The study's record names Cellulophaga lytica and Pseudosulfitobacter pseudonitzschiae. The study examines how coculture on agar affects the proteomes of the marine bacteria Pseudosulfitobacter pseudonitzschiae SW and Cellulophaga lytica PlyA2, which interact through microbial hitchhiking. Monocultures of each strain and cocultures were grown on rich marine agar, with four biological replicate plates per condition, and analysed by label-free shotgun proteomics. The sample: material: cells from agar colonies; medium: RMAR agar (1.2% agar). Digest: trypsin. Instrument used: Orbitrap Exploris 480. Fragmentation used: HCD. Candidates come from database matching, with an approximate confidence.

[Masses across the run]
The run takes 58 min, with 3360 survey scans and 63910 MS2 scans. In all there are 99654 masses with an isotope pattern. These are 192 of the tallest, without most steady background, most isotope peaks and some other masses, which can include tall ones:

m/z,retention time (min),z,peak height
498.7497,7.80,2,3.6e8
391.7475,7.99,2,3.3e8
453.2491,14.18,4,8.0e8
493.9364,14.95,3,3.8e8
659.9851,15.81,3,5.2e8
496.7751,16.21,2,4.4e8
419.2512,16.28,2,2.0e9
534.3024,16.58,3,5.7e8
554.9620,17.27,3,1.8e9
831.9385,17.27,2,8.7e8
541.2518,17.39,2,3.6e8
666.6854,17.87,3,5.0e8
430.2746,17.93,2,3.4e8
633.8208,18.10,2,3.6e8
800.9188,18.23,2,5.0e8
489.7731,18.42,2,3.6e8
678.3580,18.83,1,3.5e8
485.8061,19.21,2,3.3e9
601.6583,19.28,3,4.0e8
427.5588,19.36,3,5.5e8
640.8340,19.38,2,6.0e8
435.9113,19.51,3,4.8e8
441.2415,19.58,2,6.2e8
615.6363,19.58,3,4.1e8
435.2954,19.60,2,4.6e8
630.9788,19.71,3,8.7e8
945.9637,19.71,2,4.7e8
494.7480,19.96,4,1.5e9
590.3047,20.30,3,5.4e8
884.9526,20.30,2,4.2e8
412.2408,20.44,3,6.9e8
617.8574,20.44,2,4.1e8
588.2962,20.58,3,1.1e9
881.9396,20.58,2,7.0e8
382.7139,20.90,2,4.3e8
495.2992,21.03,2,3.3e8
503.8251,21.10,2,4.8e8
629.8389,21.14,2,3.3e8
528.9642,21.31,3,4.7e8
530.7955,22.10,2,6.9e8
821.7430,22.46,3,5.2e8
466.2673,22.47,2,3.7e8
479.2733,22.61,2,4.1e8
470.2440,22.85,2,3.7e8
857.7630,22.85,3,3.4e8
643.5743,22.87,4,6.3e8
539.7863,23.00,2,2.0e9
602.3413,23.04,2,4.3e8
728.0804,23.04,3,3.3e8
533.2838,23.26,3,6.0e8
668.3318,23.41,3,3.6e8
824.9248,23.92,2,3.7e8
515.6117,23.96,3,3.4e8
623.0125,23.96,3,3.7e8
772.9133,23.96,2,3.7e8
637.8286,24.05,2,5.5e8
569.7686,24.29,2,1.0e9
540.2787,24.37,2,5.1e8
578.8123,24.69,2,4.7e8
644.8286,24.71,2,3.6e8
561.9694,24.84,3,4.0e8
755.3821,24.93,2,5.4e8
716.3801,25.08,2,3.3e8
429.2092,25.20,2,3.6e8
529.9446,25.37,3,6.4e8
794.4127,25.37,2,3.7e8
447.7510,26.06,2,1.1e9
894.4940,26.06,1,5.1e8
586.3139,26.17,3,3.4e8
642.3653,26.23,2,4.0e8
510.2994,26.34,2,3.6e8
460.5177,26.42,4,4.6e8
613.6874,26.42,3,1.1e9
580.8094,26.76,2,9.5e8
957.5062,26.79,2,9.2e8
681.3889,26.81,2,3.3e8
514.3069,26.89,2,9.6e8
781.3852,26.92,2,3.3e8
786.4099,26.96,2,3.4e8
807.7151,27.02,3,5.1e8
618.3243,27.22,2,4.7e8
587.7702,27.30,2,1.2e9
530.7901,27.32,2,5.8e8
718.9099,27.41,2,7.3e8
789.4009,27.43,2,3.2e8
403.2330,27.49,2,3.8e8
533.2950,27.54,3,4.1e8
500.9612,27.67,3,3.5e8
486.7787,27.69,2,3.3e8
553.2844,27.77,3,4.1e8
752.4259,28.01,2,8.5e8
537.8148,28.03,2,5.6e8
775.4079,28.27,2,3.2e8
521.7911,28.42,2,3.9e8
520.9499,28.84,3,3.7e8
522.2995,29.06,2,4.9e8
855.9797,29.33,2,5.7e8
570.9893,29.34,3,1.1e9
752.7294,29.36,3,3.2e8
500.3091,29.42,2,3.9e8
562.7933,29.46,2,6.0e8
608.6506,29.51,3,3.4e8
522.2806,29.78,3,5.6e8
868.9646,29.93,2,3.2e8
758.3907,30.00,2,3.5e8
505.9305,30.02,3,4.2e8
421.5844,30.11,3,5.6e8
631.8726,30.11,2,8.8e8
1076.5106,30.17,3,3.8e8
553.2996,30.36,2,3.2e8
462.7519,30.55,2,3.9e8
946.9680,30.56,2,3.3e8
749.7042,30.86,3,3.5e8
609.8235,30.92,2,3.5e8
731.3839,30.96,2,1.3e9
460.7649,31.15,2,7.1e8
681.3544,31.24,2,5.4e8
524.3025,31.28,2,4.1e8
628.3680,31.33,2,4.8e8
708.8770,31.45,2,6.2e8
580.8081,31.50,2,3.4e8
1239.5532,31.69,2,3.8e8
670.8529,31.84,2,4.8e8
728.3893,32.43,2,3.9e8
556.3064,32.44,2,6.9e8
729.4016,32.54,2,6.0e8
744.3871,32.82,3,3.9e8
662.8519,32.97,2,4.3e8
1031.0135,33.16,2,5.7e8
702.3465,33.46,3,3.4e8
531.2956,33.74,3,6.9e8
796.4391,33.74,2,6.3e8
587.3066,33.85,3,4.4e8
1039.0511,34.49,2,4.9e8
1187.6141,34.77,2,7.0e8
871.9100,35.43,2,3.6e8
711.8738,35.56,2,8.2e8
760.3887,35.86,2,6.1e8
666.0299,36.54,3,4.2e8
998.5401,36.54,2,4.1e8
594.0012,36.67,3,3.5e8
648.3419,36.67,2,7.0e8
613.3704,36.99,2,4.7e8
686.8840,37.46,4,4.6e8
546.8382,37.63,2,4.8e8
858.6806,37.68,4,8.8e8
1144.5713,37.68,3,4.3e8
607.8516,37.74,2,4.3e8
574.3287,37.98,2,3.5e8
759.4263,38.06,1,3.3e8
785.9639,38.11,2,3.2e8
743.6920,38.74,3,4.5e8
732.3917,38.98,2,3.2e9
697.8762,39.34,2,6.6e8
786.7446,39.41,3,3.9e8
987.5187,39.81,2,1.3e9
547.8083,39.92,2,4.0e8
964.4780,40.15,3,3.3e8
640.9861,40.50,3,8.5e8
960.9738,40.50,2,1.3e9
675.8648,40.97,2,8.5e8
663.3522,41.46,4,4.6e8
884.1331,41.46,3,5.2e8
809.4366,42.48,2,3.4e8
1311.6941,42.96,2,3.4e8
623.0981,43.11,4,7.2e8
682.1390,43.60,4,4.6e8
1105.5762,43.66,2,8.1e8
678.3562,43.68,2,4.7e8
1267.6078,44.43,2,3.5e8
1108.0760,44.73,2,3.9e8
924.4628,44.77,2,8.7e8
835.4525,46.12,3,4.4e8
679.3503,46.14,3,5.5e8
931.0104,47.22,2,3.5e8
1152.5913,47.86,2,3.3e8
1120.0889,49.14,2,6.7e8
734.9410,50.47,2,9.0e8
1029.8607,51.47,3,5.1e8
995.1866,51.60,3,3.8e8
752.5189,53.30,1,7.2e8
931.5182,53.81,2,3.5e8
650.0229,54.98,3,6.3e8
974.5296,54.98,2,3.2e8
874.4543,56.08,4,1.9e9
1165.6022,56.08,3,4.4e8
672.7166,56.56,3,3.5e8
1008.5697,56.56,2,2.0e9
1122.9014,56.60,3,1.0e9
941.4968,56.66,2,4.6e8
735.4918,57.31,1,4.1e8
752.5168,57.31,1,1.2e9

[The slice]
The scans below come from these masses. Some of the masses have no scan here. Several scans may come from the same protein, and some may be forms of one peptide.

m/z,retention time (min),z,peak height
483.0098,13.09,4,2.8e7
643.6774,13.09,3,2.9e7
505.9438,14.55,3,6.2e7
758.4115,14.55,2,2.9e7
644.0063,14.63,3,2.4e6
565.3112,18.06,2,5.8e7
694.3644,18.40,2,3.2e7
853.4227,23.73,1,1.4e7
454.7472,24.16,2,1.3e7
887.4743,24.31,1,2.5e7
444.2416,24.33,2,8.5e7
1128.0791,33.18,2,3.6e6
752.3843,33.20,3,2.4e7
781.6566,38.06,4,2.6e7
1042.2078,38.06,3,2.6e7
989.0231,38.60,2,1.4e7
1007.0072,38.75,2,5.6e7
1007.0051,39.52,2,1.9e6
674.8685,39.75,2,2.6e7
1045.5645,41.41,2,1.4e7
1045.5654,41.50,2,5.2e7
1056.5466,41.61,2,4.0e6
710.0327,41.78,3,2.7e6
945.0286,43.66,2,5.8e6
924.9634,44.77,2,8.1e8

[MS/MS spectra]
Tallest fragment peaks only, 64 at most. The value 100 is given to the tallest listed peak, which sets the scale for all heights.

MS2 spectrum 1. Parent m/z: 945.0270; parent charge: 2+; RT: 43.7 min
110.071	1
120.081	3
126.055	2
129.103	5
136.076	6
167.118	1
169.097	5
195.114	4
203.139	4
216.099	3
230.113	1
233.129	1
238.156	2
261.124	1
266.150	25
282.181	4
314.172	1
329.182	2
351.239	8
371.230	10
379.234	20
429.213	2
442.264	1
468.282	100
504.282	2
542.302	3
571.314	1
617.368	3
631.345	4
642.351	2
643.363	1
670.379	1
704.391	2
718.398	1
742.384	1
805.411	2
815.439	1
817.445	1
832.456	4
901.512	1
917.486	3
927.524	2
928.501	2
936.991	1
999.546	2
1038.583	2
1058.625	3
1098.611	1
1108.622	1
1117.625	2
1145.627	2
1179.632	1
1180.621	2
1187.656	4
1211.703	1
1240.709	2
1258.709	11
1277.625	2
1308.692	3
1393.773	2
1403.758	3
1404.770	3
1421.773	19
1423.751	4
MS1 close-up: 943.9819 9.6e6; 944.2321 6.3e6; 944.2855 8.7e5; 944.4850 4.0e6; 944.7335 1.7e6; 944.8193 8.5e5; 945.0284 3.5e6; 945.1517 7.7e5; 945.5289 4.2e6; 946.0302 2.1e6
Putative IDs: {"IKEFVSQILEAYPPAIA": "99%"}
Peak annotations:
- y(5), 468.282
- internal-PPA, 266.150
- internal-PPAI, 379.234
- b(12), 1421.773
- b(11), 1258.709
- b(3), 371.230
- imm(Y), 136.076
- internal-PA, 169.097
- y(2), 203.139
- internal-PP, 195.114
- b(7), 832.456
- y(6), 631.345
- internal-PAI, 282.181
- b(12)-H2O isotope, 1404.770
- b(9), 1058.625
- b(5), 617.368
- imm(F), 120.081
- internal-SQ, 216.099
- b(12)-H2O, 1403.758
- a(12), 1393.773
- b(6), 704.391
- internal-AYPP, 429.213
- internal-SQI, 329.182
- b(8)-H2O, 927.524
- internal-KEFV, 504.282
- internal-YP, 261.124
- internal-PP-CO, 167.118
- internal-SQIL, 442.264
- internal-YP-CO, 233.129
- internal-LEA, 314.172

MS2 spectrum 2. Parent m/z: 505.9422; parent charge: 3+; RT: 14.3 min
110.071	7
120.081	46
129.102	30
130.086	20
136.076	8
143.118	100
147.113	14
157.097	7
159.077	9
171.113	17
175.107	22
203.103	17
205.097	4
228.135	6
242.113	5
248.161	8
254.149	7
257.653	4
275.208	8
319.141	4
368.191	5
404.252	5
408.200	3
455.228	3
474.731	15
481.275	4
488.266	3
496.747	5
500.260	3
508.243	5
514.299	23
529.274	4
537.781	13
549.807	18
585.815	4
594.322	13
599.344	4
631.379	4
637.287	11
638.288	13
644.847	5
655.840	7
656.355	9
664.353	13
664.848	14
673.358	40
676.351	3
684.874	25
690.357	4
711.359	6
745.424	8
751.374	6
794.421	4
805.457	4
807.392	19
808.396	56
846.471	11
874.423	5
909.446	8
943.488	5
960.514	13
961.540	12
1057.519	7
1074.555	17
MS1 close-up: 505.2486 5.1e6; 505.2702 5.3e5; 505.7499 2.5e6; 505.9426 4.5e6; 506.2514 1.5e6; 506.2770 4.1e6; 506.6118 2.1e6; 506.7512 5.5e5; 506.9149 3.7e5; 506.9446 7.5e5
Putative IDs: {"GIGTLNNTNNIEKK": "99%"}
Peak annotations:
- a(2), 143.118
- y(12)++, 673.358
- y(1)-H2O, 129.102
- y(1)-NH3, 130.086
- b(2), 171.113
- y(9), 1074.555
- y(1), 147.113
- y(12)-NH3++, 664.848
- y(12)-H2O++, 664.353
- y(8), 960.514
- y(9)++, 537.781
- y(10)++, 594.322
- y(7), 846.471
- internal-GT, 159.077
- y(2), 275.208
- y(6), 745.424
- y(9)-NH3, 1057.519
- b(3), 228.135
- y(3), 404.252
- y(11)++, 644.847
- y(8)-NH3, 943.488
- y(10)-NH3++, 585.815
- y(5), 631.379
- b(13)-H2O++, 676.351

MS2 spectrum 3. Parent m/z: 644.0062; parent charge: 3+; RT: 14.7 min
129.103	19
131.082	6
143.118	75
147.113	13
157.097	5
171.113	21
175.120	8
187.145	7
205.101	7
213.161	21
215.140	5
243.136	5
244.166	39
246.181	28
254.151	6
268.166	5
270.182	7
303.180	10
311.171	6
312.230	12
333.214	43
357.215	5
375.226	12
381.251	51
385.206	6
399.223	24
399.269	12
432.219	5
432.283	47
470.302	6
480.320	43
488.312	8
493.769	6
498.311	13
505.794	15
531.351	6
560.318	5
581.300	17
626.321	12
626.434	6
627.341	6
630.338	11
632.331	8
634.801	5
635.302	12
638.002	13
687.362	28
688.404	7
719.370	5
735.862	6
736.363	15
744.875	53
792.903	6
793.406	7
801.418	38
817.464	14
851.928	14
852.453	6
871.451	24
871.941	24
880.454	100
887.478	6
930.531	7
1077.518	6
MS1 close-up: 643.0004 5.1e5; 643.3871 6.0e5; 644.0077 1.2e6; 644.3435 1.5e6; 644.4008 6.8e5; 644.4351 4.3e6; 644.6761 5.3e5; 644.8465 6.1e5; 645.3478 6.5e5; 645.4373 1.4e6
Against scan 2, the neutral mass is about 414.19 Da heavier. The peaks in common include scan 2's b(2). Moved by the same mass, divided by the ion's charge: scan 2's y(9)++ to 744.875 (y(12)++ here), y(10)++ to 801.418 (y(13)++ here), y(11)++ to 851.928 (y(14)++ here), y(12)++ to 880.454 (y(15)++ here).
Putative IDs: {"GIGTLN(deam)NTNNIEKKEQR": "95%"}
Peak annotations:
- y(15)++, 880.454
- a(2), 143.118
- y(12)++, 744.875
- y(13)++, 801.418
- y(11)++, 687.362
- y(15)-H2O++, 871.451
- y(15)-NH3++, 871.941
- b(2), 171.113
- y(12)-NH3++, 736.363
- y(14)++, 851.928
- y(6), 817.464
- precursor-H2O+++, 638.002
- y(10)++, 630.338
- y(2), 303.180
- y(1), 175.120
- y(13)-NH3++ isotope, 793.406
- y(5), 688.404
- internal-TL-CO, 187.145
- y(7), 930.531
- b(4)-H2O, 311.171
- y(13)-NH3++, 792.903
- y(12)-H2O++, 735.862
- y(4), 560.318
- y(3), 432.219
- internal-IE, 243.136
- internal-TL, 215.140

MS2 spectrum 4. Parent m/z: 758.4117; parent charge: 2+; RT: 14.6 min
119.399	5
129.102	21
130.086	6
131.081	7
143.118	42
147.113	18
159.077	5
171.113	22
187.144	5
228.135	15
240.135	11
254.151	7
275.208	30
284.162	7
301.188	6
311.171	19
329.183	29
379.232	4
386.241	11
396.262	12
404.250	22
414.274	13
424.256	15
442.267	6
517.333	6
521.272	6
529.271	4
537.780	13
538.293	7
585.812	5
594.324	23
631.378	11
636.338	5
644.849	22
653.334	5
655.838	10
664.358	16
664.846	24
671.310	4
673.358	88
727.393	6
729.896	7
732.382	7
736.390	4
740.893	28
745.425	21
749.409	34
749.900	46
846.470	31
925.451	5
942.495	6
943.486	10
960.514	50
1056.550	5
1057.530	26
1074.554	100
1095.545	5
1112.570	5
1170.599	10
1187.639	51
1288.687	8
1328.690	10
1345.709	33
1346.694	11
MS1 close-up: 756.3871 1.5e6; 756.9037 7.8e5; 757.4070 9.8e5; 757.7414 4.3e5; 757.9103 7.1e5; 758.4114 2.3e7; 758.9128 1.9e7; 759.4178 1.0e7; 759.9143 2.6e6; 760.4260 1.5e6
The same neutral mass as scan 2, in a different charge state and at about the same time. The peaks in common include scan 2's y(6), y(7), y(8), y(9), y(9)++, y(10)++, y(11)++ and y(12)++.
Putative IDs: {"GIGTLNNTNNIEKK": "99%"}
Peak annotations:
- y(9), 1074.554
- y(12)++, 673.358
- y(10), 1187.639
- y(8), 960.514
- precursor-NH3++, 749.900
- a(2), 143.118
- precursor-H2O++, 749.409
- y(12), 1345.709
- y(7), 846.470
- y(2), 275.208
- b(4), 329.183
- y(9)-NH3, 1057.530
- y(12)-NH3++, 664.846
- y(10)++, 594.324
- y(3), 404.250
- b(2), 171.113
- y(11)++, 644.849
- y(1)-H2O, 129.102
- y(6), 745.425
- b(4)-H2O, 311.171
- y(1), 147.113
- y(12)-H2O++, 664.358
- b(3), 228.135
- b(5)-H2O, 424.256
- y(9)++, 537.780
- a(5), 414.274
- y(5), 631.378
- y(3)-H2O, 386.241
- y(12)-NH3, 1328.690
- y(8)-NH3, 943.486
- y(11), 1288.687
- b(6)-H2O, 538.293
- y(13)++, 729.896
- internal-GT-CO, 131.081
- y(4), 517.333
- a(4), 301.188
- y(8)-H2O, 942.495
- y(1)-NH3, 130.086
- b(5), 442.267
- y(11)-NH3++, 636.338
- y(10)-NH3++, 585.812
- b(11), 1112.570
- y(9)-H2O, 1056.550
- internal-GT, 159.077
- b(11)-NH3, 1095.545
- y(9)-NH3++, 529.271

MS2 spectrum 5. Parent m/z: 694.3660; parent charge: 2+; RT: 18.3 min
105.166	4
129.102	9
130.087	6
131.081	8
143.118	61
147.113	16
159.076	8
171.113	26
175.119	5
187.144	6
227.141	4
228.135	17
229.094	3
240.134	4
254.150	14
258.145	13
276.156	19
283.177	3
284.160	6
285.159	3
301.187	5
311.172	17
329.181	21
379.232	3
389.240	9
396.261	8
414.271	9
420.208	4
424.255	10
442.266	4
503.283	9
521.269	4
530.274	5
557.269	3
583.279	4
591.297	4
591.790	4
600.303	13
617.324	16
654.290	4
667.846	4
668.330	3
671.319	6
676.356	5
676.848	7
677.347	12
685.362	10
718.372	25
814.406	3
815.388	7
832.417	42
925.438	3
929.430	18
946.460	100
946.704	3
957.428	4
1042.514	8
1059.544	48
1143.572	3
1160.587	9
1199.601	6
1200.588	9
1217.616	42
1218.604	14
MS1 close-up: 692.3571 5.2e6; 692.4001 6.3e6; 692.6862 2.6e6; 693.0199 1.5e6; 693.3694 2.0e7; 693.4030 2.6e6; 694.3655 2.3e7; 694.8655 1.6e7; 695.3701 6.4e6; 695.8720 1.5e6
Relative to scan 2, this peptide measures about 128.09 Da lighter. Shared peaks include that scan's b(2), b(3) and y(1). Shifted by that mass: scan 2's y(3) to 276.156 (y(2) here), y(5) to 503.283 (y(4) here), y(6) to 617.324 (y(5) here), y(7) to 718.372 (y(6) here), y(8) to 832.417 (y(7) here).
Putative IDs: {"GIGTLNNTNNIEK": "99%"}
Peak annotations:
- y(8), 946.460
- a(2), 143.118
- y(9), 1059.544
- y(11), 1217.616
- y(7), 832.417
- b(2), 171.113
- y(6), 718.372
- b(4), 329.181
- y(2), 276.156
- y(8)-NH3, 929.430
- b(4)-H2O, 311.172
- b(3), 228.135
- y(1), 147.113
- y(5), 617.324
- y(5)-NH3, 600.303
- y(2)-H2O, 258.145
- b(5)-H2O, 424.255
- precursor-H2O++, 685.362
- y(3), 389.240
- y(1)-H2O, 129.102
- y(10), 1160.587
- y(4), 503.283
- y(11)-NH3, 1200.588
- a(5), 414.271
- y(9)-NH3, 1042.514
- internal-GT, 159.076
- internal-GT-CO, 131.081
- y(7)-NH3, 815.388
- y(11)-H2O, 1199.601
- y(1)-NH3, 130.087
- a(4), 301.187
- y(9)++, 530.274
- b(5), 442.266
- y(9)-H2O++, 521.269
- y(10)-NH3, 1143.572
- internal-NN, 229.094
- y(7)-H2O, 814.406

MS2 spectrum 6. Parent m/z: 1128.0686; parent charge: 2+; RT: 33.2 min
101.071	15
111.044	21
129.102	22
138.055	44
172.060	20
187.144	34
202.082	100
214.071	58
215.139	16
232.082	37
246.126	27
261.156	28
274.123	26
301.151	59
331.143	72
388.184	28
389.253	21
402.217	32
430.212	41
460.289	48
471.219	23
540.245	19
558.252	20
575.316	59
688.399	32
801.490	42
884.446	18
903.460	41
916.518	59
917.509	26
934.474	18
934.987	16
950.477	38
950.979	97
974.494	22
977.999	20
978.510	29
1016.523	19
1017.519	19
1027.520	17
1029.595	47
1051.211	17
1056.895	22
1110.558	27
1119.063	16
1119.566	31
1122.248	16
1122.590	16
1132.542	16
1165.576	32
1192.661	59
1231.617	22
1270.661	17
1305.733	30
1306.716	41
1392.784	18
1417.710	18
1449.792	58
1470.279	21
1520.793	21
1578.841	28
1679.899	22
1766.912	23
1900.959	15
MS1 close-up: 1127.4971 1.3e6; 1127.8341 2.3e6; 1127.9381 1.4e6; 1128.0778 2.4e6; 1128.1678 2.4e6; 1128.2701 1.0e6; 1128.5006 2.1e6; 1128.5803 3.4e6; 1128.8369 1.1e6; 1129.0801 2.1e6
Putative IDs: {"SNVSTSTEGSLYIDLIDAKNK": "90%"}
Peak annotations:
- b(2), 202.082
- b(3), 301.151
- y(8), 916.518
- y(5), 575.316
- y(10), 1192.661
- y(13), 1449.792
- y(4), 460.289
- y(9), 1029.595
- y(7), 801.490
- y(6), 688.399
- precursor-NH3++, 1119.566
- y(11), 1305.733
- b(4), 388.184
- y(2), 261.156
- y(14), 1578.841
- b(5)-H2O, 471.219
- y(16), 1766.912
- y(15), 1679.899
- y(1)-H2O, 129.102
- y(3), 389.253
- y(18)++, 977.999
- b(6)-H2O, 558.252
- y(17)++, 934.474
- y(12), 1392.784
- y(19)++, 1027.520
- precursor-H2O++, 1119.063

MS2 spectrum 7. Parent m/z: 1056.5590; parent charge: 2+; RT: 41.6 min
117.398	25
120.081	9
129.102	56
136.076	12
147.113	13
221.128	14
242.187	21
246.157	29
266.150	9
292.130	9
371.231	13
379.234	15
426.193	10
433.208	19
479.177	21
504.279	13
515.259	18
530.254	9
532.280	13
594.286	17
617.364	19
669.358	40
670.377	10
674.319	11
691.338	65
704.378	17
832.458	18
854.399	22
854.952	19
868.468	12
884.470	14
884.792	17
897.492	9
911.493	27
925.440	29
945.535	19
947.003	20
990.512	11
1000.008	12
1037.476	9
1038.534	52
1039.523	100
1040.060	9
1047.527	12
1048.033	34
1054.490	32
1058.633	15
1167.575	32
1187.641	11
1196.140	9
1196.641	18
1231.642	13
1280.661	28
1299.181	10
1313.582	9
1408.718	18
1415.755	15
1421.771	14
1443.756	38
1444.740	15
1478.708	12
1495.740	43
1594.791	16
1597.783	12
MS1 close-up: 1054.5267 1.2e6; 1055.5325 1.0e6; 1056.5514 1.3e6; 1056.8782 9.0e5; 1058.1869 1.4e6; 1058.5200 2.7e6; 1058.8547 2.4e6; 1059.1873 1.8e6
Putative IDs: unassigned

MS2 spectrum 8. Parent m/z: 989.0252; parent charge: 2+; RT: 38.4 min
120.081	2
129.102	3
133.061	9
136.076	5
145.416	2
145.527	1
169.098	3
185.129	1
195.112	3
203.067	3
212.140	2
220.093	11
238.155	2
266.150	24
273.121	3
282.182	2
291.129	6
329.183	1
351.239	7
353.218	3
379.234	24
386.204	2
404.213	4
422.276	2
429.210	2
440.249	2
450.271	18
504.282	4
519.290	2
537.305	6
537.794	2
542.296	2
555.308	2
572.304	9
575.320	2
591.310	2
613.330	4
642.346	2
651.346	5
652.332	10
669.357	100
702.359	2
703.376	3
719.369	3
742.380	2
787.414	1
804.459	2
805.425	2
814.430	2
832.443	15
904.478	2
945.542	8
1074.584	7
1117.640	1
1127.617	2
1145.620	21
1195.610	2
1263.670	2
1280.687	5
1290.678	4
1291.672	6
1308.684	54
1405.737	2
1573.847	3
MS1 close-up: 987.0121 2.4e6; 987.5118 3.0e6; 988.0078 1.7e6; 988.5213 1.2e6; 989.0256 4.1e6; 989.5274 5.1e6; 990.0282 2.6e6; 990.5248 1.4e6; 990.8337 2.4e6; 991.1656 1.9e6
Putative IDs: {"KEFVSQILEAYPPAIASN": "99%"}
Peak annotations:
- y(7), 669.357
- b(11), 1308.684
- internal-PPAI, 379.234
- internal-PPA, 266.150
- b(10), 1145.620
- internal-PPAIA, 450.271
- y(2), 220.093
- y(7)-NH3, 652.332
- y(6), 572.304
- y(1), 133.061
- b(8), 945.542
- b(9), 1074.584
- internal-PPAIAS, 537.305
- b(11)-H2O isotope, 1291.672
- y(3), 291.129
- imm(Y), 136.076
- a(11), 1280.687
- y(7)-H2O, 651.346
- b(4), 504.282
- y(4), 404.213
- b(11)-H2O, 1290.678
- b(6), 719.369
- y(3)-H2O, 273.121
- internal-PAIA, 353.218
- internal-PP, 195.112
- y(2)-NH3, 203.067
- internal-PA, 169.098
- b(12)++, 703.376
- b(12), 1405.737
- imm(F), 120.081
- y(4)-H2O, 386.204
- internal-PAI, 282.182
- internal-AYPP, 429.210
- b(10)-H2O, 1127.617
- b(9)++, 537.794
- b(5), 591.310
- internal-PAIAS, 440.249
- internal-AI, 185.129
- internal-SQI, 329.183
- b(14)++, 787.414

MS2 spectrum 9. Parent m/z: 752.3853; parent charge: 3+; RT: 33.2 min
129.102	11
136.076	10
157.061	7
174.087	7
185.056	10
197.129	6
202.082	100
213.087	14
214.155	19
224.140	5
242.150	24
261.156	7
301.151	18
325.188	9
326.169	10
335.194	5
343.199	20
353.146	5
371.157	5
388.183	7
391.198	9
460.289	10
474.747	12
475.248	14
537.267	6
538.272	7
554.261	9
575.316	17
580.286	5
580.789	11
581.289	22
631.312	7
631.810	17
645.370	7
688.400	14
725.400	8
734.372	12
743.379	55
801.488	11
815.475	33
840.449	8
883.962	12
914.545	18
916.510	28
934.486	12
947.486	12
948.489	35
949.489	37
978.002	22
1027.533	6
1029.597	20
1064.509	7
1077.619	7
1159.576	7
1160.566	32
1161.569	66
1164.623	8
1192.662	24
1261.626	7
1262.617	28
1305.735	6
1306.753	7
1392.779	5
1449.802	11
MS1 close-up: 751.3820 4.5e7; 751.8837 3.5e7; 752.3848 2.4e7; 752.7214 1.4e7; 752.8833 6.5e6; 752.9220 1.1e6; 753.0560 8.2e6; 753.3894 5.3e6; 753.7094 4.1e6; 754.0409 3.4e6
The same neutral mass as scan 6, at another charge and at about the same time. Shared peaks include that scan's y(9), y(10), y(11), y(12), y(13), y(17)++, y(18)++ and y(19)++.
Putative IDs: {"SNVSTSTEGSLYIDLIDAKNK": "99%"}
Peak annotations:
- b(2), 202.082
- y(8), 916.510
- y(10), 1192.662
- y(18)++, 978.002
- y(9), 1029.597
- b(3), 301.151
- y(5), 575.316
- y(6), 688.400
- y(17)++, 934.486
- y(16)++, 883.962
- y(13), 1449.802
- y(7), 801.488
- y(1)-H2O, 129.102
- y(4), 460.289
- b(2)-NH3, 185.056
- imm(Y), 136.076
- y(15)++, 840.449
- y(13)++, 725.400
- y(2), 261.156
- a(2), 174.087
- b(4), 388.183
- y(11), 1305.735
- y(19)++, 1027.533
- b(4)-NH3, 371.157
- y(12), 1392.779

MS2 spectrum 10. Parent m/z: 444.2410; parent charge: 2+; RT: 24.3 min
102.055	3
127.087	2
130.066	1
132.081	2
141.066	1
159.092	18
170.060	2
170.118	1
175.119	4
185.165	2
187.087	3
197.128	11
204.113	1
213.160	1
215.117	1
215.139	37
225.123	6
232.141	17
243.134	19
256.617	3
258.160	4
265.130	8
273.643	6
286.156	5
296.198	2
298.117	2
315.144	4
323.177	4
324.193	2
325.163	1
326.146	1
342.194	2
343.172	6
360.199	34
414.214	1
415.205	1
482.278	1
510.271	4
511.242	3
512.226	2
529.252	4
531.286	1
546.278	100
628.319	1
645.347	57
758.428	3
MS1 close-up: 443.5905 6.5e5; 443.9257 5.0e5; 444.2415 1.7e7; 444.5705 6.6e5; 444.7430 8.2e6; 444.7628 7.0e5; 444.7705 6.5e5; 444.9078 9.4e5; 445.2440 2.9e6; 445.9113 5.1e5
Putative IDs: {"ELVWQGR": "99%"}
Peak annotations:
- y(4), 546.278
- y(5), 645.347
- a(2), 215.139
- y(3), 360.199
- b(2), 243.134
- imm(W), 159.092
- y(2), 232.141
- y(4)-NH3++, 265.130
- y(3)-NH3, 343.172
- y(4)++, 273.643
- b(2)-H2O, 225.123
- internal-VW, 286.156
- b(4)-H2O, 510.271
- y(1), 175.119
- y(4)-NH3, 529.252
- y(5)++, 323.177
- internal-VW-CO, 258.160
- internal-WQ, 315.144
- a(1), 102.055
- y(6), 758.428
- b(3)-H2O, 324.193
- internal-LV-CO, 185.165
- y(5)-NH3, 628.319
- y(2)-NH3, 215.117
- internal-LV, 213.160
- internal-VWQ, 414.214

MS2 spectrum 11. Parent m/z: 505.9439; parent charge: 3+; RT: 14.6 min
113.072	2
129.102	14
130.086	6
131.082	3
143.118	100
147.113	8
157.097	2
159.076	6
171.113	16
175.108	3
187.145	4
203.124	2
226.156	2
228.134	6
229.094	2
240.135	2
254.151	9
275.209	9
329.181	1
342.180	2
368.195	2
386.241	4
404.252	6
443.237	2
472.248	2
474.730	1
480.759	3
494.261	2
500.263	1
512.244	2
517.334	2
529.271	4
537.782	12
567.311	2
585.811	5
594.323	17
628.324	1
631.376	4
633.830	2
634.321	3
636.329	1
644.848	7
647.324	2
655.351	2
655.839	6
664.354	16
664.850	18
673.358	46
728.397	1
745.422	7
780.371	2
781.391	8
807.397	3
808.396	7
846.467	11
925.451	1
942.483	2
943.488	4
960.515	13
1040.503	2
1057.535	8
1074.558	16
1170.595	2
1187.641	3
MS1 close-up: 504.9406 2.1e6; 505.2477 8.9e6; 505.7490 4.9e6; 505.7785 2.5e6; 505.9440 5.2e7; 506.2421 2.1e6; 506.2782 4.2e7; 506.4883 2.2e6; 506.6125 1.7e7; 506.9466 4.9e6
The same neutral mass as scan 4, at another charge and at about the same time. Recurring here: scan 4's y(7), y(8), y(9), y(9)++, y(10), y(10)++, y(11)++ and y(12)++.
Putative IDs: {"GIGTLNNTNNIEKK": "99%"}
Peak annotations:
- a(2), 143.118
- y(12)++, 673.358
- y(12)-NH3++, 664.850
- y(10)++, 594.323
- y(9), 1074.558
- y(12)-H2O++, 664.354
- b(2), 171.113
- y(1)-H2O, 129.102
- y(8), 960.515
- y(9)++, 537.782
- y(7), 846.467
- y(2), 275.209
- y(9)-NH3, 1057.535
- y(1), 147.113
- y(6), 745.422
- y(11)++, 644.848
- internal-GT, 159.076
- b(3), 228.134
- y(3), 404.252
- y(1)-NH3, 130.086
- y(10)-NH3++, 585.811
- y(9)-NH3++, 529.271
- y(5), 631.376
- y(3)-H2O, 386.241
- y(8)-NH3, 943.488
- y(10), 1187.641
- internal-GT-CO, 131.082
- y(8)++, 480.759
- internal-NN, 229.094
- y(4), 517.334
- internal-LNN, 342.180
- y(8)-NH3++, 472.248
- y(6)-NH3, 728.397
- b(4), 329.181
- precursor-NH3+++, 500.263
- y(11)-NH3++, 636.329

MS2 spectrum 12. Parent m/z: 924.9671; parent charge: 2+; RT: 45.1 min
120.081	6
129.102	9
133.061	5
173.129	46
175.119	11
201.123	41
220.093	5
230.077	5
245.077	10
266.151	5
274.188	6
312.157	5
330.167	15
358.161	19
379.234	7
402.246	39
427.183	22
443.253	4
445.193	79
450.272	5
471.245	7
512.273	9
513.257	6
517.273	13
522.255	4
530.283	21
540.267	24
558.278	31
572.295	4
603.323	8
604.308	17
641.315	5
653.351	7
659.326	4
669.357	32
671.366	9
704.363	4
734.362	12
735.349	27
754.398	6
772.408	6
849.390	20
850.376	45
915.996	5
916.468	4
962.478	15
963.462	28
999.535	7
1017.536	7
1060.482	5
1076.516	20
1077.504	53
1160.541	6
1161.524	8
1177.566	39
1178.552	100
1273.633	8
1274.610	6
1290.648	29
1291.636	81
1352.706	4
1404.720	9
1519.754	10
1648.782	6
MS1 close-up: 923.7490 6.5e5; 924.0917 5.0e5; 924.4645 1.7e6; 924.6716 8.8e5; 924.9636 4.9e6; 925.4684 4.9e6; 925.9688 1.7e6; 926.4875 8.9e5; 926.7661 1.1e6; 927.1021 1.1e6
Putative IDs: {"EFVSQILEAYPPAIASN": "35%", "other": "65%"}
Peak annotations:
- y(7), 669.357
- b(9), 1017.536
- imm(F), 120.081
- y(1), 133.061
- y(2), 220.093
- precursor-NH3++, 916.468
- b(6), 704.363

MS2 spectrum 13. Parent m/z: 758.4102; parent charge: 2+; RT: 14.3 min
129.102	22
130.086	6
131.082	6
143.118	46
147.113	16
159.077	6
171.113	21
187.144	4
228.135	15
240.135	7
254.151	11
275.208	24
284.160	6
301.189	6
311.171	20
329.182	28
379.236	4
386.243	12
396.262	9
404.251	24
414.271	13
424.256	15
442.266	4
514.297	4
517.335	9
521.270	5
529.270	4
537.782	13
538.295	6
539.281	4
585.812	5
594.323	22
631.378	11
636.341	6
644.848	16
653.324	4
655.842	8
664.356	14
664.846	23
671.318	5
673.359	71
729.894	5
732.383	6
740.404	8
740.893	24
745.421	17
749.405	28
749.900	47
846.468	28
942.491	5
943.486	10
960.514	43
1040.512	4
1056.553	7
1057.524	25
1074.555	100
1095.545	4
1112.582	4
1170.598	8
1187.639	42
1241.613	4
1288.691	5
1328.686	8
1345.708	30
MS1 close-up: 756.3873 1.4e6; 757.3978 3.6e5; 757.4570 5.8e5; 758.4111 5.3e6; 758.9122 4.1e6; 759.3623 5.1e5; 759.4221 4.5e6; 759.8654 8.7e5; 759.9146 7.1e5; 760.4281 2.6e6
The same neutral mass as scan 2, at another charge and at about the same time. The peaks in common include scan 2's y(6), y(7), y(8), y(9), y(9)++, y(10)++, y(11)++ and y(12)++.
Putative IDs: {"GIGTLNNTNNIEKK": "99%"}
Peak annotations:
- y(9), 1074.555
- y(12)++, 673.359
- precursor-NH3++, 749.900
- a(2), 143.118
- y(8), 960.514
- y(10), 1187.639
- y(12), 1345.708
- precursor-H2O++, 749.405
- y(7), 846.468
- b(4), 329.182
- y(9)-NH3, 1057.524
- y(2), 275.208
- y(3), 404.251
- y(12)-NH3++, 664.846
- y(10)++, 594.323
- y(1)-H2O, 129.102
- b(2), 171.113
- b(4)-H2O, 311.171
- y(6), 745.421
- y(11)++, 644.848
- y(1), 147.113
- b(5)-H2O, 424.256
- b(3), 228.135
- y(12)-H2O++, 664.356
- a(5), 414.271
- y(9)++, 537.782
- y(3)-H2O, 386.243
- y(5), 631.378
- y(8)-NH3, 943.486
- y(4), 517.335
- y(12)-NH3, 1328.686
- y(9)-H2O, 1056.553
- internal-GT-CO, 131.082
- a(4), 301.189
- b(6)-H2O, 538.295
- y(1)-NH3, 130.086
- internal-GT, 159.077
- y(10)-NH3++, 585.812
- y(11), 1288.691
- y(13)++, 729.894
- b(7)-NH3, 653.324
- b(11)-NH3, 1095.545
- b(5), 442.266
- b(12), 1241.613
- y(9)-NH3++, 529.270
- b(6)-NH3, 539.281

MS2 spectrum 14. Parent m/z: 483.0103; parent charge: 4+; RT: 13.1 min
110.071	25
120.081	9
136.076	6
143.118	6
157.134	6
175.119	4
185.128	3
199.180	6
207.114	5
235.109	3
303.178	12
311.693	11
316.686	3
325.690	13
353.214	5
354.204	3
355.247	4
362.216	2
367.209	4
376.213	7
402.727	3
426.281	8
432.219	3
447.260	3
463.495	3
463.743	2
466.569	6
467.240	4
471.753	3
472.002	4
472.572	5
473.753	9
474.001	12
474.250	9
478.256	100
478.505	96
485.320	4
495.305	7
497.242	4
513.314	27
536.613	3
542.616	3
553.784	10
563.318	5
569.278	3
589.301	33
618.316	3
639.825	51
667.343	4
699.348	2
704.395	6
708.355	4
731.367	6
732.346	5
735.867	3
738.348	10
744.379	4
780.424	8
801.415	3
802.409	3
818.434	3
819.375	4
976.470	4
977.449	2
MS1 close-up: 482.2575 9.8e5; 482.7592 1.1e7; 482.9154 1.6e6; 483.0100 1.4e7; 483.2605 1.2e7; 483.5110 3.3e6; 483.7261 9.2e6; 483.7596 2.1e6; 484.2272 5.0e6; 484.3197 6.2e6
Putative IDs: {"RVVASHTAIFREEEQR with an M+1 precursor": "90%"}
Peak annotations:
- precursor-H2O++++, 478.256
- precursor-NH3++++, 478.505
- y(10)++, 639.825
- y(9)++, 589.301
- b(5), 513.314
- imm(H), 110.071
- b(6)++, 325.690
- y(2), 303.178
- y(8)++, 553.784
- b(2)-NH3++, 120.081
- b(4), 426.281
- b(7)++, 376.213
- b(5)-H2O, 495.305
- internal-AI-CO, 157.134
- y(11)+++, 472.572
- y(11)++, 708.355
- y(7)++, 497.242
- b(3), 355.247
- b(7)-H2O++, 367.209
- y(1), 175.119
- a(5), 485.320
- b(6)-H2O++, 316.686
- internal-AI, 185.128
- b(8)-H2O++, 402.727
- y(3), 432.219
- b(14)+++, 542.616
- y(11)-H2O++, 699.348

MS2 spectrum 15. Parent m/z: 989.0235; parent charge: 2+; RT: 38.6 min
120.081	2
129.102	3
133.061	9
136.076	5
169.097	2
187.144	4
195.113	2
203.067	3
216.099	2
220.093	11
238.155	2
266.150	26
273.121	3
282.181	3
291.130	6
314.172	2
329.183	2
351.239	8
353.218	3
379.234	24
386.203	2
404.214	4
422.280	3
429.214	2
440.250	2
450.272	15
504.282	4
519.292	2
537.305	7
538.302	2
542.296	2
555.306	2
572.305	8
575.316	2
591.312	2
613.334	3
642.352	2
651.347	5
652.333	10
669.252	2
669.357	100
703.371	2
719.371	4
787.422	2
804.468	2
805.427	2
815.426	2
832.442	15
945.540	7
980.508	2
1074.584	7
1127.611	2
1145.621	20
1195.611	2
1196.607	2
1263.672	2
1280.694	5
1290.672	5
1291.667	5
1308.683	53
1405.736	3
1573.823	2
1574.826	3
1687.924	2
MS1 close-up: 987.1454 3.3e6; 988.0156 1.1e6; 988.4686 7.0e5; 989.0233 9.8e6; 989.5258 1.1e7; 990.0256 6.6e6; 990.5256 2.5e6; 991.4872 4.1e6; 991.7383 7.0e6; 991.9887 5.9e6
The same precursor as scan 8 and at about the same time. Recurring here: that scan's b(12)++, b(14)++, y(1), y(2), y(3), y(4), y(6) and y(7).
Putative IDs: {"KEFVSQILEAYPPAIASN": "99%"}
Peak annotations:
- y(7), 669.357
- b(11), 1308.683
- internal-PPA, 266.150
- internal-PPAI, 379.234
- b(10), 1145.621
- internal-PPAIA, 450.272
- y(2), 220.093
- y(7)-NH3, 652.333
- y(1), 133.061
- y(6), 572.305
- b(8), 945.540
- internal-PPAIAS, 537.305
- b(9), 1074.584
- y(3), 291.130
- a(11), 1280.694
- b(11)-NH3, 1291.667
- imm(Y), 136.076
- y(7)-H2O, 651.347
- b(11)-H2O, 1290.672
- b(6), 719.371
- b(4), 504.282
- y(4), 404.214
- internal-PAIA, 353.218
- y(2)-NH3, 203.067
- b(14) isotope, 1574.826
- b(12), 1405.736
- y(3)-H2O, 273.121
- internal-PAI, 282.181
- internal-PA, 169.097
- internal-PP, 195.113
- b(14), 1573.823
- internal-SQ, 216.099
- y(4)-H2O, 386.203
- b(10)-H2O, 1127.611
- b(5), 591.312
- b(12)++, 703.371
- b(14)++, 787.422
- internal-SQI, 329.183
- internal-AYPP, 429.214
- b(7)-NH3, 815.426
- internal-PAIAS, 440.250
- internal-LEA, 314.172
- imm(F), 120.081
- precursor-NH3++, 980.508

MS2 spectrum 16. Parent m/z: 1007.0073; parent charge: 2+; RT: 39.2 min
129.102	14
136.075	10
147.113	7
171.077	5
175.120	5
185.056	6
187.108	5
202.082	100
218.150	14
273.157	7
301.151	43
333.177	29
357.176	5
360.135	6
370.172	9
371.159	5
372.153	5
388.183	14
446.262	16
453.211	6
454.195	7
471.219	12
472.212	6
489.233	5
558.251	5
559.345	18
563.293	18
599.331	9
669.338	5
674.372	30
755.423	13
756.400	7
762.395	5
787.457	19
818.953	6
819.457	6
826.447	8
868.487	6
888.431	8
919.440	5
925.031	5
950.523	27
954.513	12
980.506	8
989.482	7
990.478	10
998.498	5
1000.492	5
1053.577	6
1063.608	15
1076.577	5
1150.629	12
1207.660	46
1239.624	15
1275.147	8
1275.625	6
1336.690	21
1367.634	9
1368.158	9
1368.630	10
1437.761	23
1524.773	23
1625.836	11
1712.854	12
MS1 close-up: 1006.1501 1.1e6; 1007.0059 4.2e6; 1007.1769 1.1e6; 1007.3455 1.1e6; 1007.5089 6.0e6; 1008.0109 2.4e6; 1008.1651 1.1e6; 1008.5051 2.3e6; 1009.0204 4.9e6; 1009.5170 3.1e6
Against scan 6, the neutral mass is about 242.12 Da lighter. The peaks in common include that scan's b(2), b(3) and b(4). Moved by the same mass: scan 6's y(9) to 787.457 (y(7) here), y(10) to 950.523 (y(8) here), y(11) to 1063.608 (y(9) here), y(13) to 1207.660 (y(11) here), y(14) to 1336.690 (y(12) here).
Putative IDs: {"SNVSTSTEGSLYIDLIDAK": "99%"}
Peak annotations:
- b(2), 202.082
- y(11), 1207.660
- b(3), 301.151
- y(6), 674.372
- y(3), 333.177
- y(8), 950.523
- y(14), 1524.773
- y(13), 1437.761
- y(12), 1336.690
- y(7), 787.457
- y(5), 559.345
- y(4), 446.262
- y(9), 1063.608
- b(4), 388.183
- y(2), 218.150
- y(1)-H2O, 129.102
- y(16), 1712.854
- y(10), 1150.629
- b(5)-H2O, 471.219
- y(15), 1625.836
- imm(Y), 136.075
- b(4)-H2O, 370.172
- a(3), 273.157
- y(1), 147.113
- b(2)-NH3, 185.056
- b(5), 489.233
- b(4)-NH3, 371.159
- internal-VS, 187.108
- b(6)-H2O, 558.251
- precursor-NH3++, 998.498

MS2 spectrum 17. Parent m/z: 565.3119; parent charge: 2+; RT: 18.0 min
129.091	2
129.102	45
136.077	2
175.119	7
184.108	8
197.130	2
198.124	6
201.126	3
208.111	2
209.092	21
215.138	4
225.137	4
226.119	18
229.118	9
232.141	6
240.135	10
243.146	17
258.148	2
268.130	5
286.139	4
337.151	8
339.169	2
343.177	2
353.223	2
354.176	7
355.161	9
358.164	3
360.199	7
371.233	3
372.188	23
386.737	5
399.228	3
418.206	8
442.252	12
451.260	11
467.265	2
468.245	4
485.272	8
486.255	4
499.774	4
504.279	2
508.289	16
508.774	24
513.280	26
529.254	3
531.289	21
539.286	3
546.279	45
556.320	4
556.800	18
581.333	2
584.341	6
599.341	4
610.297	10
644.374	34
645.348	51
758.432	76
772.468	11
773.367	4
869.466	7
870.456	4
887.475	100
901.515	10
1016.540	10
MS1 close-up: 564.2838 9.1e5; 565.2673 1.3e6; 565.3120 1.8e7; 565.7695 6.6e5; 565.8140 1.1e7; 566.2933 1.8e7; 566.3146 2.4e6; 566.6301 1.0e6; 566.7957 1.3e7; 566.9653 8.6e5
Relative to scan 10, this peptide measures about 242.14 Da heavier. The peaks in common include scan 10's y(1), y(2), y(3), y(4), y(5) and y(6). Moved by the same mass: scan 10's b(2) to 485.272 (b(4) here).
Putative IDs: {"NKELVWQGR": "99%"}
Peak annotations:
- y(7), 887.475
- y(6), 758.432
- y(5), 645.348
- y(4), 546.279
- b(3), 372.188
- b(2)-NH3, 226.119
- precursor-NH3++, 556.800
- b(2), 243.146
- y(8)++, 508.289
- b(3)-NH3, 355.161
- b(4), 485.272
- y(1), 175.119
- b(3)-H2O, 354.176
- y(3), 360.199
- y(7)-H2O, 869.466
- b(5), 584.341
- y(2), 232.141
- y(7)-NH3, 870.456
- b(4)-NH3, 468.245
- b(2)-H2O, 225.137
- y(8)-NH3++, 499.774
- y(4)-NH3, 529.254
- b(4)-H2O, 467.265
- y(3)-NH3, 343.177

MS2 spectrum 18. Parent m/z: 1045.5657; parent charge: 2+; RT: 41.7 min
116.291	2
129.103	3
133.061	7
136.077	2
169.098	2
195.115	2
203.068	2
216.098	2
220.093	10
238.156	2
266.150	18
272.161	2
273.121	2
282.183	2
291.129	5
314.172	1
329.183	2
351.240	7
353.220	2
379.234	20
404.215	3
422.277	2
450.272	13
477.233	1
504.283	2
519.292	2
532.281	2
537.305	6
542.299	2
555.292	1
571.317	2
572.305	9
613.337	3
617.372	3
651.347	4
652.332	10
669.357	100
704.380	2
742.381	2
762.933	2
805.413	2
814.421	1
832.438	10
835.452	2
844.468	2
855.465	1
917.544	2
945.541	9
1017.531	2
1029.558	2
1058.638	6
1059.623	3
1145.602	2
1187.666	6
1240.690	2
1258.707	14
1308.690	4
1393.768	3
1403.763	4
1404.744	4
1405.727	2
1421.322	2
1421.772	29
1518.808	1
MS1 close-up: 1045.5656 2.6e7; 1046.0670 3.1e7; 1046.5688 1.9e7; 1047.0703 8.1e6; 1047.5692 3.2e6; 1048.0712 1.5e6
Relative to scan 8, this peptide measures about 113.08 Da heavier. Recurring here: that scan's y(1), y(2), y(3), y(4), y(6) and y(7). Shifted by that mass: scan 8's b(4) to 617.372 (b(5) here), b(9) to 1187.666 (b(10) here), b(10) to 1258.707 (b(11) here), b(11) to 1421.772 (b(12) here).
Putative IDs: {"IKEFVSQILEAYPPAIASN": "99%"}
Peak annotations:
- y(7), 669.357
- b(12), 1421.772
- internal-PPAI, 379.234
- internal-PPA, 266.150
- b(11), 1258.707
- internal-PPAIA, 450.272
- y(7)-NH3, 652.332
- y(2), 220.093
- b(8), 945.541
- y(6), 572.305
- y(1), 133.061
- internal-PPAIAS, 537.305
- b(10), 1187.666
- y(3), 291.129
- b(12)-NH3, 1404.744
- y(7)-H2O, 651.347
- b(12)-H2O, 1403.763
- y(4), 404.215
- b(5), 617.372
- a(12), 1393.768
- y(3)-H2O, 273.121
- internal-PP, 195.115
- b(3)-H2O, 353.220
- y(2)-NH3, 203.068
- imm(Y), 136.077
- internal-PA, 169.098
- internal-KEFV, 504.283
- internal-PAI, 282.183
- internal-SQI, 329.183
- a(8), 917.544
- b(11)-H2O, 1240.690
- internal-SQ, 216.098
- b(15)-NH3++, 835.452
- internal-IAS, 272.161
- internal-LEAY, 477.233
- internal-LEA, 314.172

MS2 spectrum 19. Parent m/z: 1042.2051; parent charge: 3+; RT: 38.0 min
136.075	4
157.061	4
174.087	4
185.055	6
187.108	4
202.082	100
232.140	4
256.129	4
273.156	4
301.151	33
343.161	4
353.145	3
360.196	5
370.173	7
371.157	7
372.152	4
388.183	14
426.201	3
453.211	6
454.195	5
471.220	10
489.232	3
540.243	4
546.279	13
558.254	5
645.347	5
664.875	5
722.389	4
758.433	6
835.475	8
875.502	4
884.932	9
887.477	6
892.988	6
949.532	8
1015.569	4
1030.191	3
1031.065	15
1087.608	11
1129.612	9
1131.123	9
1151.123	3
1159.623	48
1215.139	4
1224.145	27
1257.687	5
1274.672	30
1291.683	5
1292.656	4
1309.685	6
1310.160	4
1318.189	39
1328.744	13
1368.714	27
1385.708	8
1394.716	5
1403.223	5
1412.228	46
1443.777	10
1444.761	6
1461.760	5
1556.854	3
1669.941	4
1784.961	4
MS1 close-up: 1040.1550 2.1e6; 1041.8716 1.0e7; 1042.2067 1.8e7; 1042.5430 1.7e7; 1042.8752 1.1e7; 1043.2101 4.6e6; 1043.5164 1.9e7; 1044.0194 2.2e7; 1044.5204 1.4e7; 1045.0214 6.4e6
Putative IDs: {"SNVSTSTEGSLYIDLIDAKNKELVWQGR with an M+1 precursor": "99%"}
Peak annotations:
- b(2), 202.082
- y(20)++, 1159.623
- y(25)++, 1412.228
- y(23)++, 1318.189
- b(3), 301.151
- y(22)++, 1274.672
- y(21)++, 1224.145
- y(24)++, 1368.714
- y(17)++, 1031.065
- b(4), 388.183
- y(4), 546.279
- y(11), 1328.744
- y(18)++, 1087.608
- y(12), 1443.777
- b(5)-H2O, 471.220
- y(19)++, 1131.123
- y(9), 1129.612
- y(16)++, 949.532
- y(14)++, 835.475
- b(4)-H2O, 370.173
- b(4)-NH3, 371.157
- b(2)-NH3, 185.055
- y(15)++, 892.988
- y(7), 887.477
- y(23)-NH3++, 1309.685
- y(6), 758.433
- y(3), 360.196
- y(5), 645.347
- y(25)-H2O++, 1403.223
- y(26)++, 1461.760
- b(6)-H2O, 558.254
- y(11)++, 664.875
- y(14), 1669.941
- a(3), 273.156
- y(21)-H2O++, 1215.139
- y(8), 1015.569
- a(2), 174.087
- internal-VS, 187.108
- y(12)++, 722.389
- imm(Y), 136.075
- y(2), 232.140
- y(15), 1784.961
- y(20)-NH3++, 1151.123
- y(13), 1556.854
- b(5), 489.232

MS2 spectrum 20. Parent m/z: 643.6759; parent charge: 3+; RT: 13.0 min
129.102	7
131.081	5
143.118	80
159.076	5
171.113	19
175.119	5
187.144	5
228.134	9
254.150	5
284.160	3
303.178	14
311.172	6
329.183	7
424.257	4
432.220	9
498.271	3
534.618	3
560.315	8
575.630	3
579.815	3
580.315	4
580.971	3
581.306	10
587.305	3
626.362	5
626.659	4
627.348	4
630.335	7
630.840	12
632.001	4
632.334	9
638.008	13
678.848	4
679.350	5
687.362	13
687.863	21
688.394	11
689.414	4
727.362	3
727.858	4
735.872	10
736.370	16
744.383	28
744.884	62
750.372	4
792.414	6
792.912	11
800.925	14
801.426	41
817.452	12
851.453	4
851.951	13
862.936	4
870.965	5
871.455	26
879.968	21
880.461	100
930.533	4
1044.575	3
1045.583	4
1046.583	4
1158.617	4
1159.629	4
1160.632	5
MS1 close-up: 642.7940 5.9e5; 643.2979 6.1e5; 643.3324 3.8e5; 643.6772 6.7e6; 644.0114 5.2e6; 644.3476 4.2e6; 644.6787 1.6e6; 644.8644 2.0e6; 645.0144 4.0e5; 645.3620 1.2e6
Against scan 3, this peptide measures about 0.99 Da lighter. Shared peaks include that scan's y(1), y(2), y(3), y(4), y(6), y(7), y(10)++ and y(11)++. Moved by the same mass, divided by the ion's charge: scan 3's y(12)++ to 744.383, y(13)++ to 800.925, y(15)++ to 879.968.
Putative IDs: {"GIGTLNNTNNIEKKEQR": "99%"}
Peak annotations:
- a(2), 143.118
- y(12)++, 744.383
- y(15)-NH3++, 871.455
- y(15)++, 879.968
- y(11)++ isotope, 687.863
- b(2), 171.113
- y(12)-NH3++ isotope, 736.370
- y(13)++, 800.925
- y(2), 303.178
- precursor-NH3+++, 638.008
- y(11)++, 687.362
- y(6), 817.452
- y(13)-NH3++ isotope, 792.912
- y(12)-NH3++, 735.872
- y(3), 432.220
- b(3), 228.134
- y(4), 560.315
- b(4), 329.183
- y(10)++, 630.335
- y(13)-NH3++, 792.414
- b(4)-H2O, 311.172
- y(1), 175.119
- y(11)-NH3++ isotope, 679.350
- y(9) 2nd isotope, 1160.632
- internal-GT-CO, 131.081
- internal-GT, 159.076
- y(9) isotope, 1159.629
- y(9)++ isotope, 580.315
- y(9), 1158.617
- y(11)-NH3++, 678.848
- y(7), 930.533
- y(8) 2nd isotope, 1046.583
- y(14)++, 851.453
- b(5)-H2O, 424.257
- y(8) isotope, 1045.583
- y(9)++, 579.815
- y(8), 1044.575

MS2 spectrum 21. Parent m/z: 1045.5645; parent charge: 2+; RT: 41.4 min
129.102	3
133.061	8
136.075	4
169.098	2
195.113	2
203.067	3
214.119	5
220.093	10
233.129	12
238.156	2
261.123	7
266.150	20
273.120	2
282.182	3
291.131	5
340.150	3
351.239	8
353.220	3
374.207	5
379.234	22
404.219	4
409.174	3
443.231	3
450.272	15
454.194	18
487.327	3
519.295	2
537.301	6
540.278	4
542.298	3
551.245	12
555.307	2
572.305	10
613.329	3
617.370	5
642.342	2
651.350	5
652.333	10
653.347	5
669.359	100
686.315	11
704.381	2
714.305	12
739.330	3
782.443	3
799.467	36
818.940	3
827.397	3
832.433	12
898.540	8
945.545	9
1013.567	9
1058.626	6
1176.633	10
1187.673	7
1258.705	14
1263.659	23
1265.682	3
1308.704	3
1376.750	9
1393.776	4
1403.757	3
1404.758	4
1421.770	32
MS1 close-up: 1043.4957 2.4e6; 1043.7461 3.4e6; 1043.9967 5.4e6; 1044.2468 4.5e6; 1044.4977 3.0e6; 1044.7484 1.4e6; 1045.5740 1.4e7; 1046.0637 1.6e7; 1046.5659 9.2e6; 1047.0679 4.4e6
The same precursor as scan 18 and at about the same time. The peaks in common include scan 18's b(11), b(12), y(1), y(2), y(3), y(4), y(6) and y(7).
Putative IDs: {"IKEFVSQILEAYPPAIASN": "99%"}
Peak annotations:
- y(7), 669.359
- b(12), 1421.770
- internal-PPAI, 379.234
- internal-PPA, 266.150
- internal-PPAIA, 450.272
- b(11), 1258.705
- internal-YP-CO, 233.129
- y(6), 572.305
- y(2), 220.093
- y(7)-NH3, 652.333
- b(8), 945.545
- y(1), 133.061
- internal-YP, 261.123
- b(10), 1187.673
- internal-PPAIAS, 537.301
- b(9), 1058.626
- b(5), 617.370
- y(3), 291.131
- y(7)-H2O, 651.350
- a(12), 1393.776
- b(12)-NH3, 1404.758
- imm(Y), 136.075
- y(4), 404.219
- b(12)-H2O, 1403.757
- b(3)-H2O, 353.220
- internal-PAI, 282.182
- y(2)-NH3, 203.067
- internal-PP, 195.113
- y(3)-H2O, 273.120
- internal-PA, 169.098

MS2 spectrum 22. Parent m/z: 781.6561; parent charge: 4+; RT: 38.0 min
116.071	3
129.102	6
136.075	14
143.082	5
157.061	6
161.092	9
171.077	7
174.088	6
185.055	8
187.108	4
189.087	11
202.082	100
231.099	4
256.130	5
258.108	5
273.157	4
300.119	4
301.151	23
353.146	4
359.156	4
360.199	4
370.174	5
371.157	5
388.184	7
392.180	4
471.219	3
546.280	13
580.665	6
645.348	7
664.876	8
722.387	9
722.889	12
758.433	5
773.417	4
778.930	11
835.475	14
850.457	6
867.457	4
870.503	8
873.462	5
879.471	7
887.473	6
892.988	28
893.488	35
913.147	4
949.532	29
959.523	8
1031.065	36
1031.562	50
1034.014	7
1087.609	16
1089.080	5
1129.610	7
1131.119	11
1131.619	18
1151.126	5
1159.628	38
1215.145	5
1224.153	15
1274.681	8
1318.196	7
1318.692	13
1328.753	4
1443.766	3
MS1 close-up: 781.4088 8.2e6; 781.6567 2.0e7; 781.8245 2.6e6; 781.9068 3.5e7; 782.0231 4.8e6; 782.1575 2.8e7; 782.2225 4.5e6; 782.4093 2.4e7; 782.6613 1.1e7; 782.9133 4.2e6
Against scan 9, the neutral mass is about 868.46 Da heavier. Shared peaks include that scan's b(2), b(3) and b(4). Moved by the same mass, divided by the ion's charge: that scan's y(2) to 1129.610 (y(9) here), y(4) to 1328.753 (y(11) here), y(5) to 1443.766 (y(12) here), y(13)++ to 1159.628 (y(20)++ here), y(15)++ to 1274.681 (y(22)++ here).
Putative IDs: {"SNVSTSTEGSLYIDLIDAKNKELVWQGR": "99%"}
Peak annotations:
- b(2), 202.082
- y(17)++ isotope, 1031.562
- y(20)++, 1159.628
- y(17)++, 1031.065
- y(15)++ isotope, 893.488
- y(16)++, 949.532
- y(15)++, 892.988
- b(3), 301.151
- y(19)++ isotope, 1131.619
- y(18)++, 1087.609
- y(21)++, 1224.153
- y(14)++, 835.475
- imm(Y), 136.075
- y(23)++ isotope, 1318.692
- y(4), 546.280
- y(12)++ isotope, 722.889
- internal-ST, 189.087
- y(19)++, 1131.119
- y(13)++, 778.930
- internal-ST-CO, 161.092
- y(12)++, 722.387
- y(11)++, 664.876
- b(2)-NH3, 185.055
- y(22)++, 1274.681
- y(5), 645.348
- internal-ST-H2O, 171.077
- y(23)++, 1318.196
- y(9), 1129.610
- b(4), 388.184
- y(7), 887.473
- a(2), 174.088
- y(20)-NH3++, 1151.126
- y(6), 758.433
- y(21)-H2O++, 1215.145
- b(4)-H2O, 370.174
- b(4)-NH3, 371.157
- y(20)+++, 773.417
- y(11), 1328.753
- internal-VS, 187.108
- y(3), 360.199
- internal-TE, 231.099
- internal-YID, 392.180
- a(3), 273.157
- y(12), 1443.766
- b(5)-H2O, 471.219

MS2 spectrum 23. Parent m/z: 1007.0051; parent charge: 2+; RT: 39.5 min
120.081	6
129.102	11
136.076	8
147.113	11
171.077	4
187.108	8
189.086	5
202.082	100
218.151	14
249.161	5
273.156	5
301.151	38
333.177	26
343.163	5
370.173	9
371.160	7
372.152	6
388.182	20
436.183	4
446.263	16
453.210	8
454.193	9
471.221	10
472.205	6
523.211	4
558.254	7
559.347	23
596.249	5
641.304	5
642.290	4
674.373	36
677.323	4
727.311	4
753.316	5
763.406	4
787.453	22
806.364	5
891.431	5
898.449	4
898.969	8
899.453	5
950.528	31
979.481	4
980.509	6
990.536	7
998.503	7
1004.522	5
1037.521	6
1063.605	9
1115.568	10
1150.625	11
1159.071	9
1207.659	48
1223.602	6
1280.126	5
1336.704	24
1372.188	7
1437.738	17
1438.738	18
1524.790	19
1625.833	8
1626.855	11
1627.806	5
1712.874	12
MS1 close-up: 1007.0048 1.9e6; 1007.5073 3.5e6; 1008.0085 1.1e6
Same precursor as scan 16 and at about the same time. The peaks in common include that scan's y(9), y(10), y(11), y(12), y(13), y(14), y(15) and y(16).
Putative IDs: {"SNVSTSTEGSLYIDLIDAK": "99%"}
Peak annotations:
- b(2), 202.082
- y(11), 1207.659
- b(3), 301.151
- y(6), 674.373
- y(8), 950.528
- y(3), 333.177
- y(12), 1336.704
- y(5), 559.347
- y(7), 787.453
- b(4), 388.182
- y(14), 1524.790
- y(13) isotope, 1438.738
- y(13), 1437.738
- y(4), 446.263
- y(2), 218.151
- y(16), 1712.874
- y(1)-H2O, 129.102
- y(10), 1150.625
- y(1), 147.113
- b(5)-H2O, 471.221
- b(4)-H2O, 370.173
- y(9), 1063.605
- y(15), 1625.833
- imm(Y), 136.076
- internal-VS, 187.108
- b(4)-NH3, 371.160
- b(6)-H2O, 558.254
- precursor-NH3++, 998.503
- b(5)-NH3, 472.205
- b(8), 806.364
- internal-ST, 189.086
- a(3), 273.156
- internal-ST-H2O, 171.077
- b(7), 677.323

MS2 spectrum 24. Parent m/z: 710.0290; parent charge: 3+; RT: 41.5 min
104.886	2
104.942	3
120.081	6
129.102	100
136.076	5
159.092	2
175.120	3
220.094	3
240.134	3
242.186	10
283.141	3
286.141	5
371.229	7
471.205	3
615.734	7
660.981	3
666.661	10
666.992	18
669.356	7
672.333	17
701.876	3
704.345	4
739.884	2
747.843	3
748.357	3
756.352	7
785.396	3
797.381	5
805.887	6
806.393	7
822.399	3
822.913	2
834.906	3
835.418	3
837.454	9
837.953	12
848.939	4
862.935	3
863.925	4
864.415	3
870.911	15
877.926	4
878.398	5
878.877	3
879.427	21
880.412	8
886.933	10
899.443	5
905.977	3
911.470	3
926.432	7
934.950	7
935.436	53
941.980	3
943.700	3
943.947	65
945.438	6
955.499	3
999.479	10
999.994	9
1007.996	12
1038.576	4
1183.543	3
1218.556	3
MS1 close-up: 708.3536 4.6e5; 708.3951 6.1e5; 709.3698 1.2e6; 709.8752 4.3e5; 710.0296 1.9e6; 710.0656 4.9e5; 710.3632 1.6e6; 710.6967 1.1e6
Putative IDs: unassigned

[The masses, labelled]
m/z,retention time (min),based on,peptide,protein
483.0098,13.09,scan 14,RVVASHTAIFREEEQR with an M+1 precursor,-
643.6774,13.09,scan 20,GIGTLNNTNNIEKKEQR,DUF4136 domain-containing protein (F0RBQ7)
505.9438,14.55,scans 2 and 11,GIGTLNNTNNIEKK,DUF4136 domain-containing protein (F0RBQ7)
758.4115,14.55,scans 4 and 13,GIGTLNNTNNIEKK,DUF4136 domain-containing protein (F0RBQ7)
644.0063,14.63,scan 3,GIGTLN(deam)NTNNIEKKEQR,DUF4136 domain-containing protein (F0RBQ7)
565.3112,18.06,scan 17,NKELVWQGR,DUF4136 domain-containing protein (F0RBQ7)
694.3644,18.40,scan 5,GIGTLNNTNNIEK,DUF4136 domain-containing protein (F0RBQ7)
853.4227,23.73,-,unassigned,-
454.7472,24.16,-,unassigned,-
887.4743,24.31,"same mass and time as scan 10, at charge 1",ELVWQGR,DUF4136 domain-containing protein (F0RBQ7)
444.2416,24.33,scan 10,ELVWQGR,DUF4136 domain-containing protein (F0RBQ7)
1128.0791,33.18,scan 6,SNVSTSTEGSLYIDLIDAKNK,DUF4136 domain-containing protein (F0RBQ7)
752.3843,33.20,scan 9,SNVSTSTEGSLYIDLIDAKNK,DUF4136 domain-containing protein (F0RBQ7)
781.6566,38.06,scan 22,SNVSTSTEGSLYIDLIDAKNKELVWQGR,DUF4136 domain-containing protein (F0RBQ7)
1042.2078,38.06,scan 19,SNVSTSTEGSLYIDLIDAKNKELVWQGR with an M+1 precursor,DUF4136 domain-containing protein (F0RBQ7)
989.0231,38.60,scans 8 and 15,KEFVSQILEAYPPAIASN,DUF4136 domain-containing protein (F0RBQ7)
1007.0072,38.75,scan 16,SNVSTSTEGSLYIDLIDAK,DUF4136 domain-containing protein (F0RBQ7)
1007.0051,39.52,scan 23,SNVSTSTEGSLYIDLIDAK,DUF4136 domain-containing protein (F0RBQ7)
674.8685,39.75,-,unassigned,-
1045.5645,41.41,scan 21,IKEFVSQILEAYPPAIASN,DUF4136 domain-containing protein (F0RBQ7)
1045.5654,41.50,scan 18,IKEFVSQILEAYPPAIASN,DUF4136 domain-containing protein (F0RBQ7)
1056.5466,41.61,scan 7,unassigned,-
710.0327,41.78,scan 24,unassigned,-
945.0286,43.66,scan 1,IKEFVSQILEAYPPAIA,DUF4136 domain-containing protein (F0RBQ7)
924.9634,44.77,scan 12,EFVSQILEAYPPAIASN (only a guess),"DUF4136 domain-containing protein (F0RBQ7), if the peptide is right"

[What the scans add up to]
- Scans 1, 2, 3, 4, 5, 6, 8, 9, 10, 11, 13, 15, 16, 17, 18, 19, 20, 21, 22 and 23: 11 peptides of DUF4136 domain-containing protein (Celly_0689, F0RBQ7). These scans cover residues 121-184 of its 184 residues. Scan 12 may belong here too.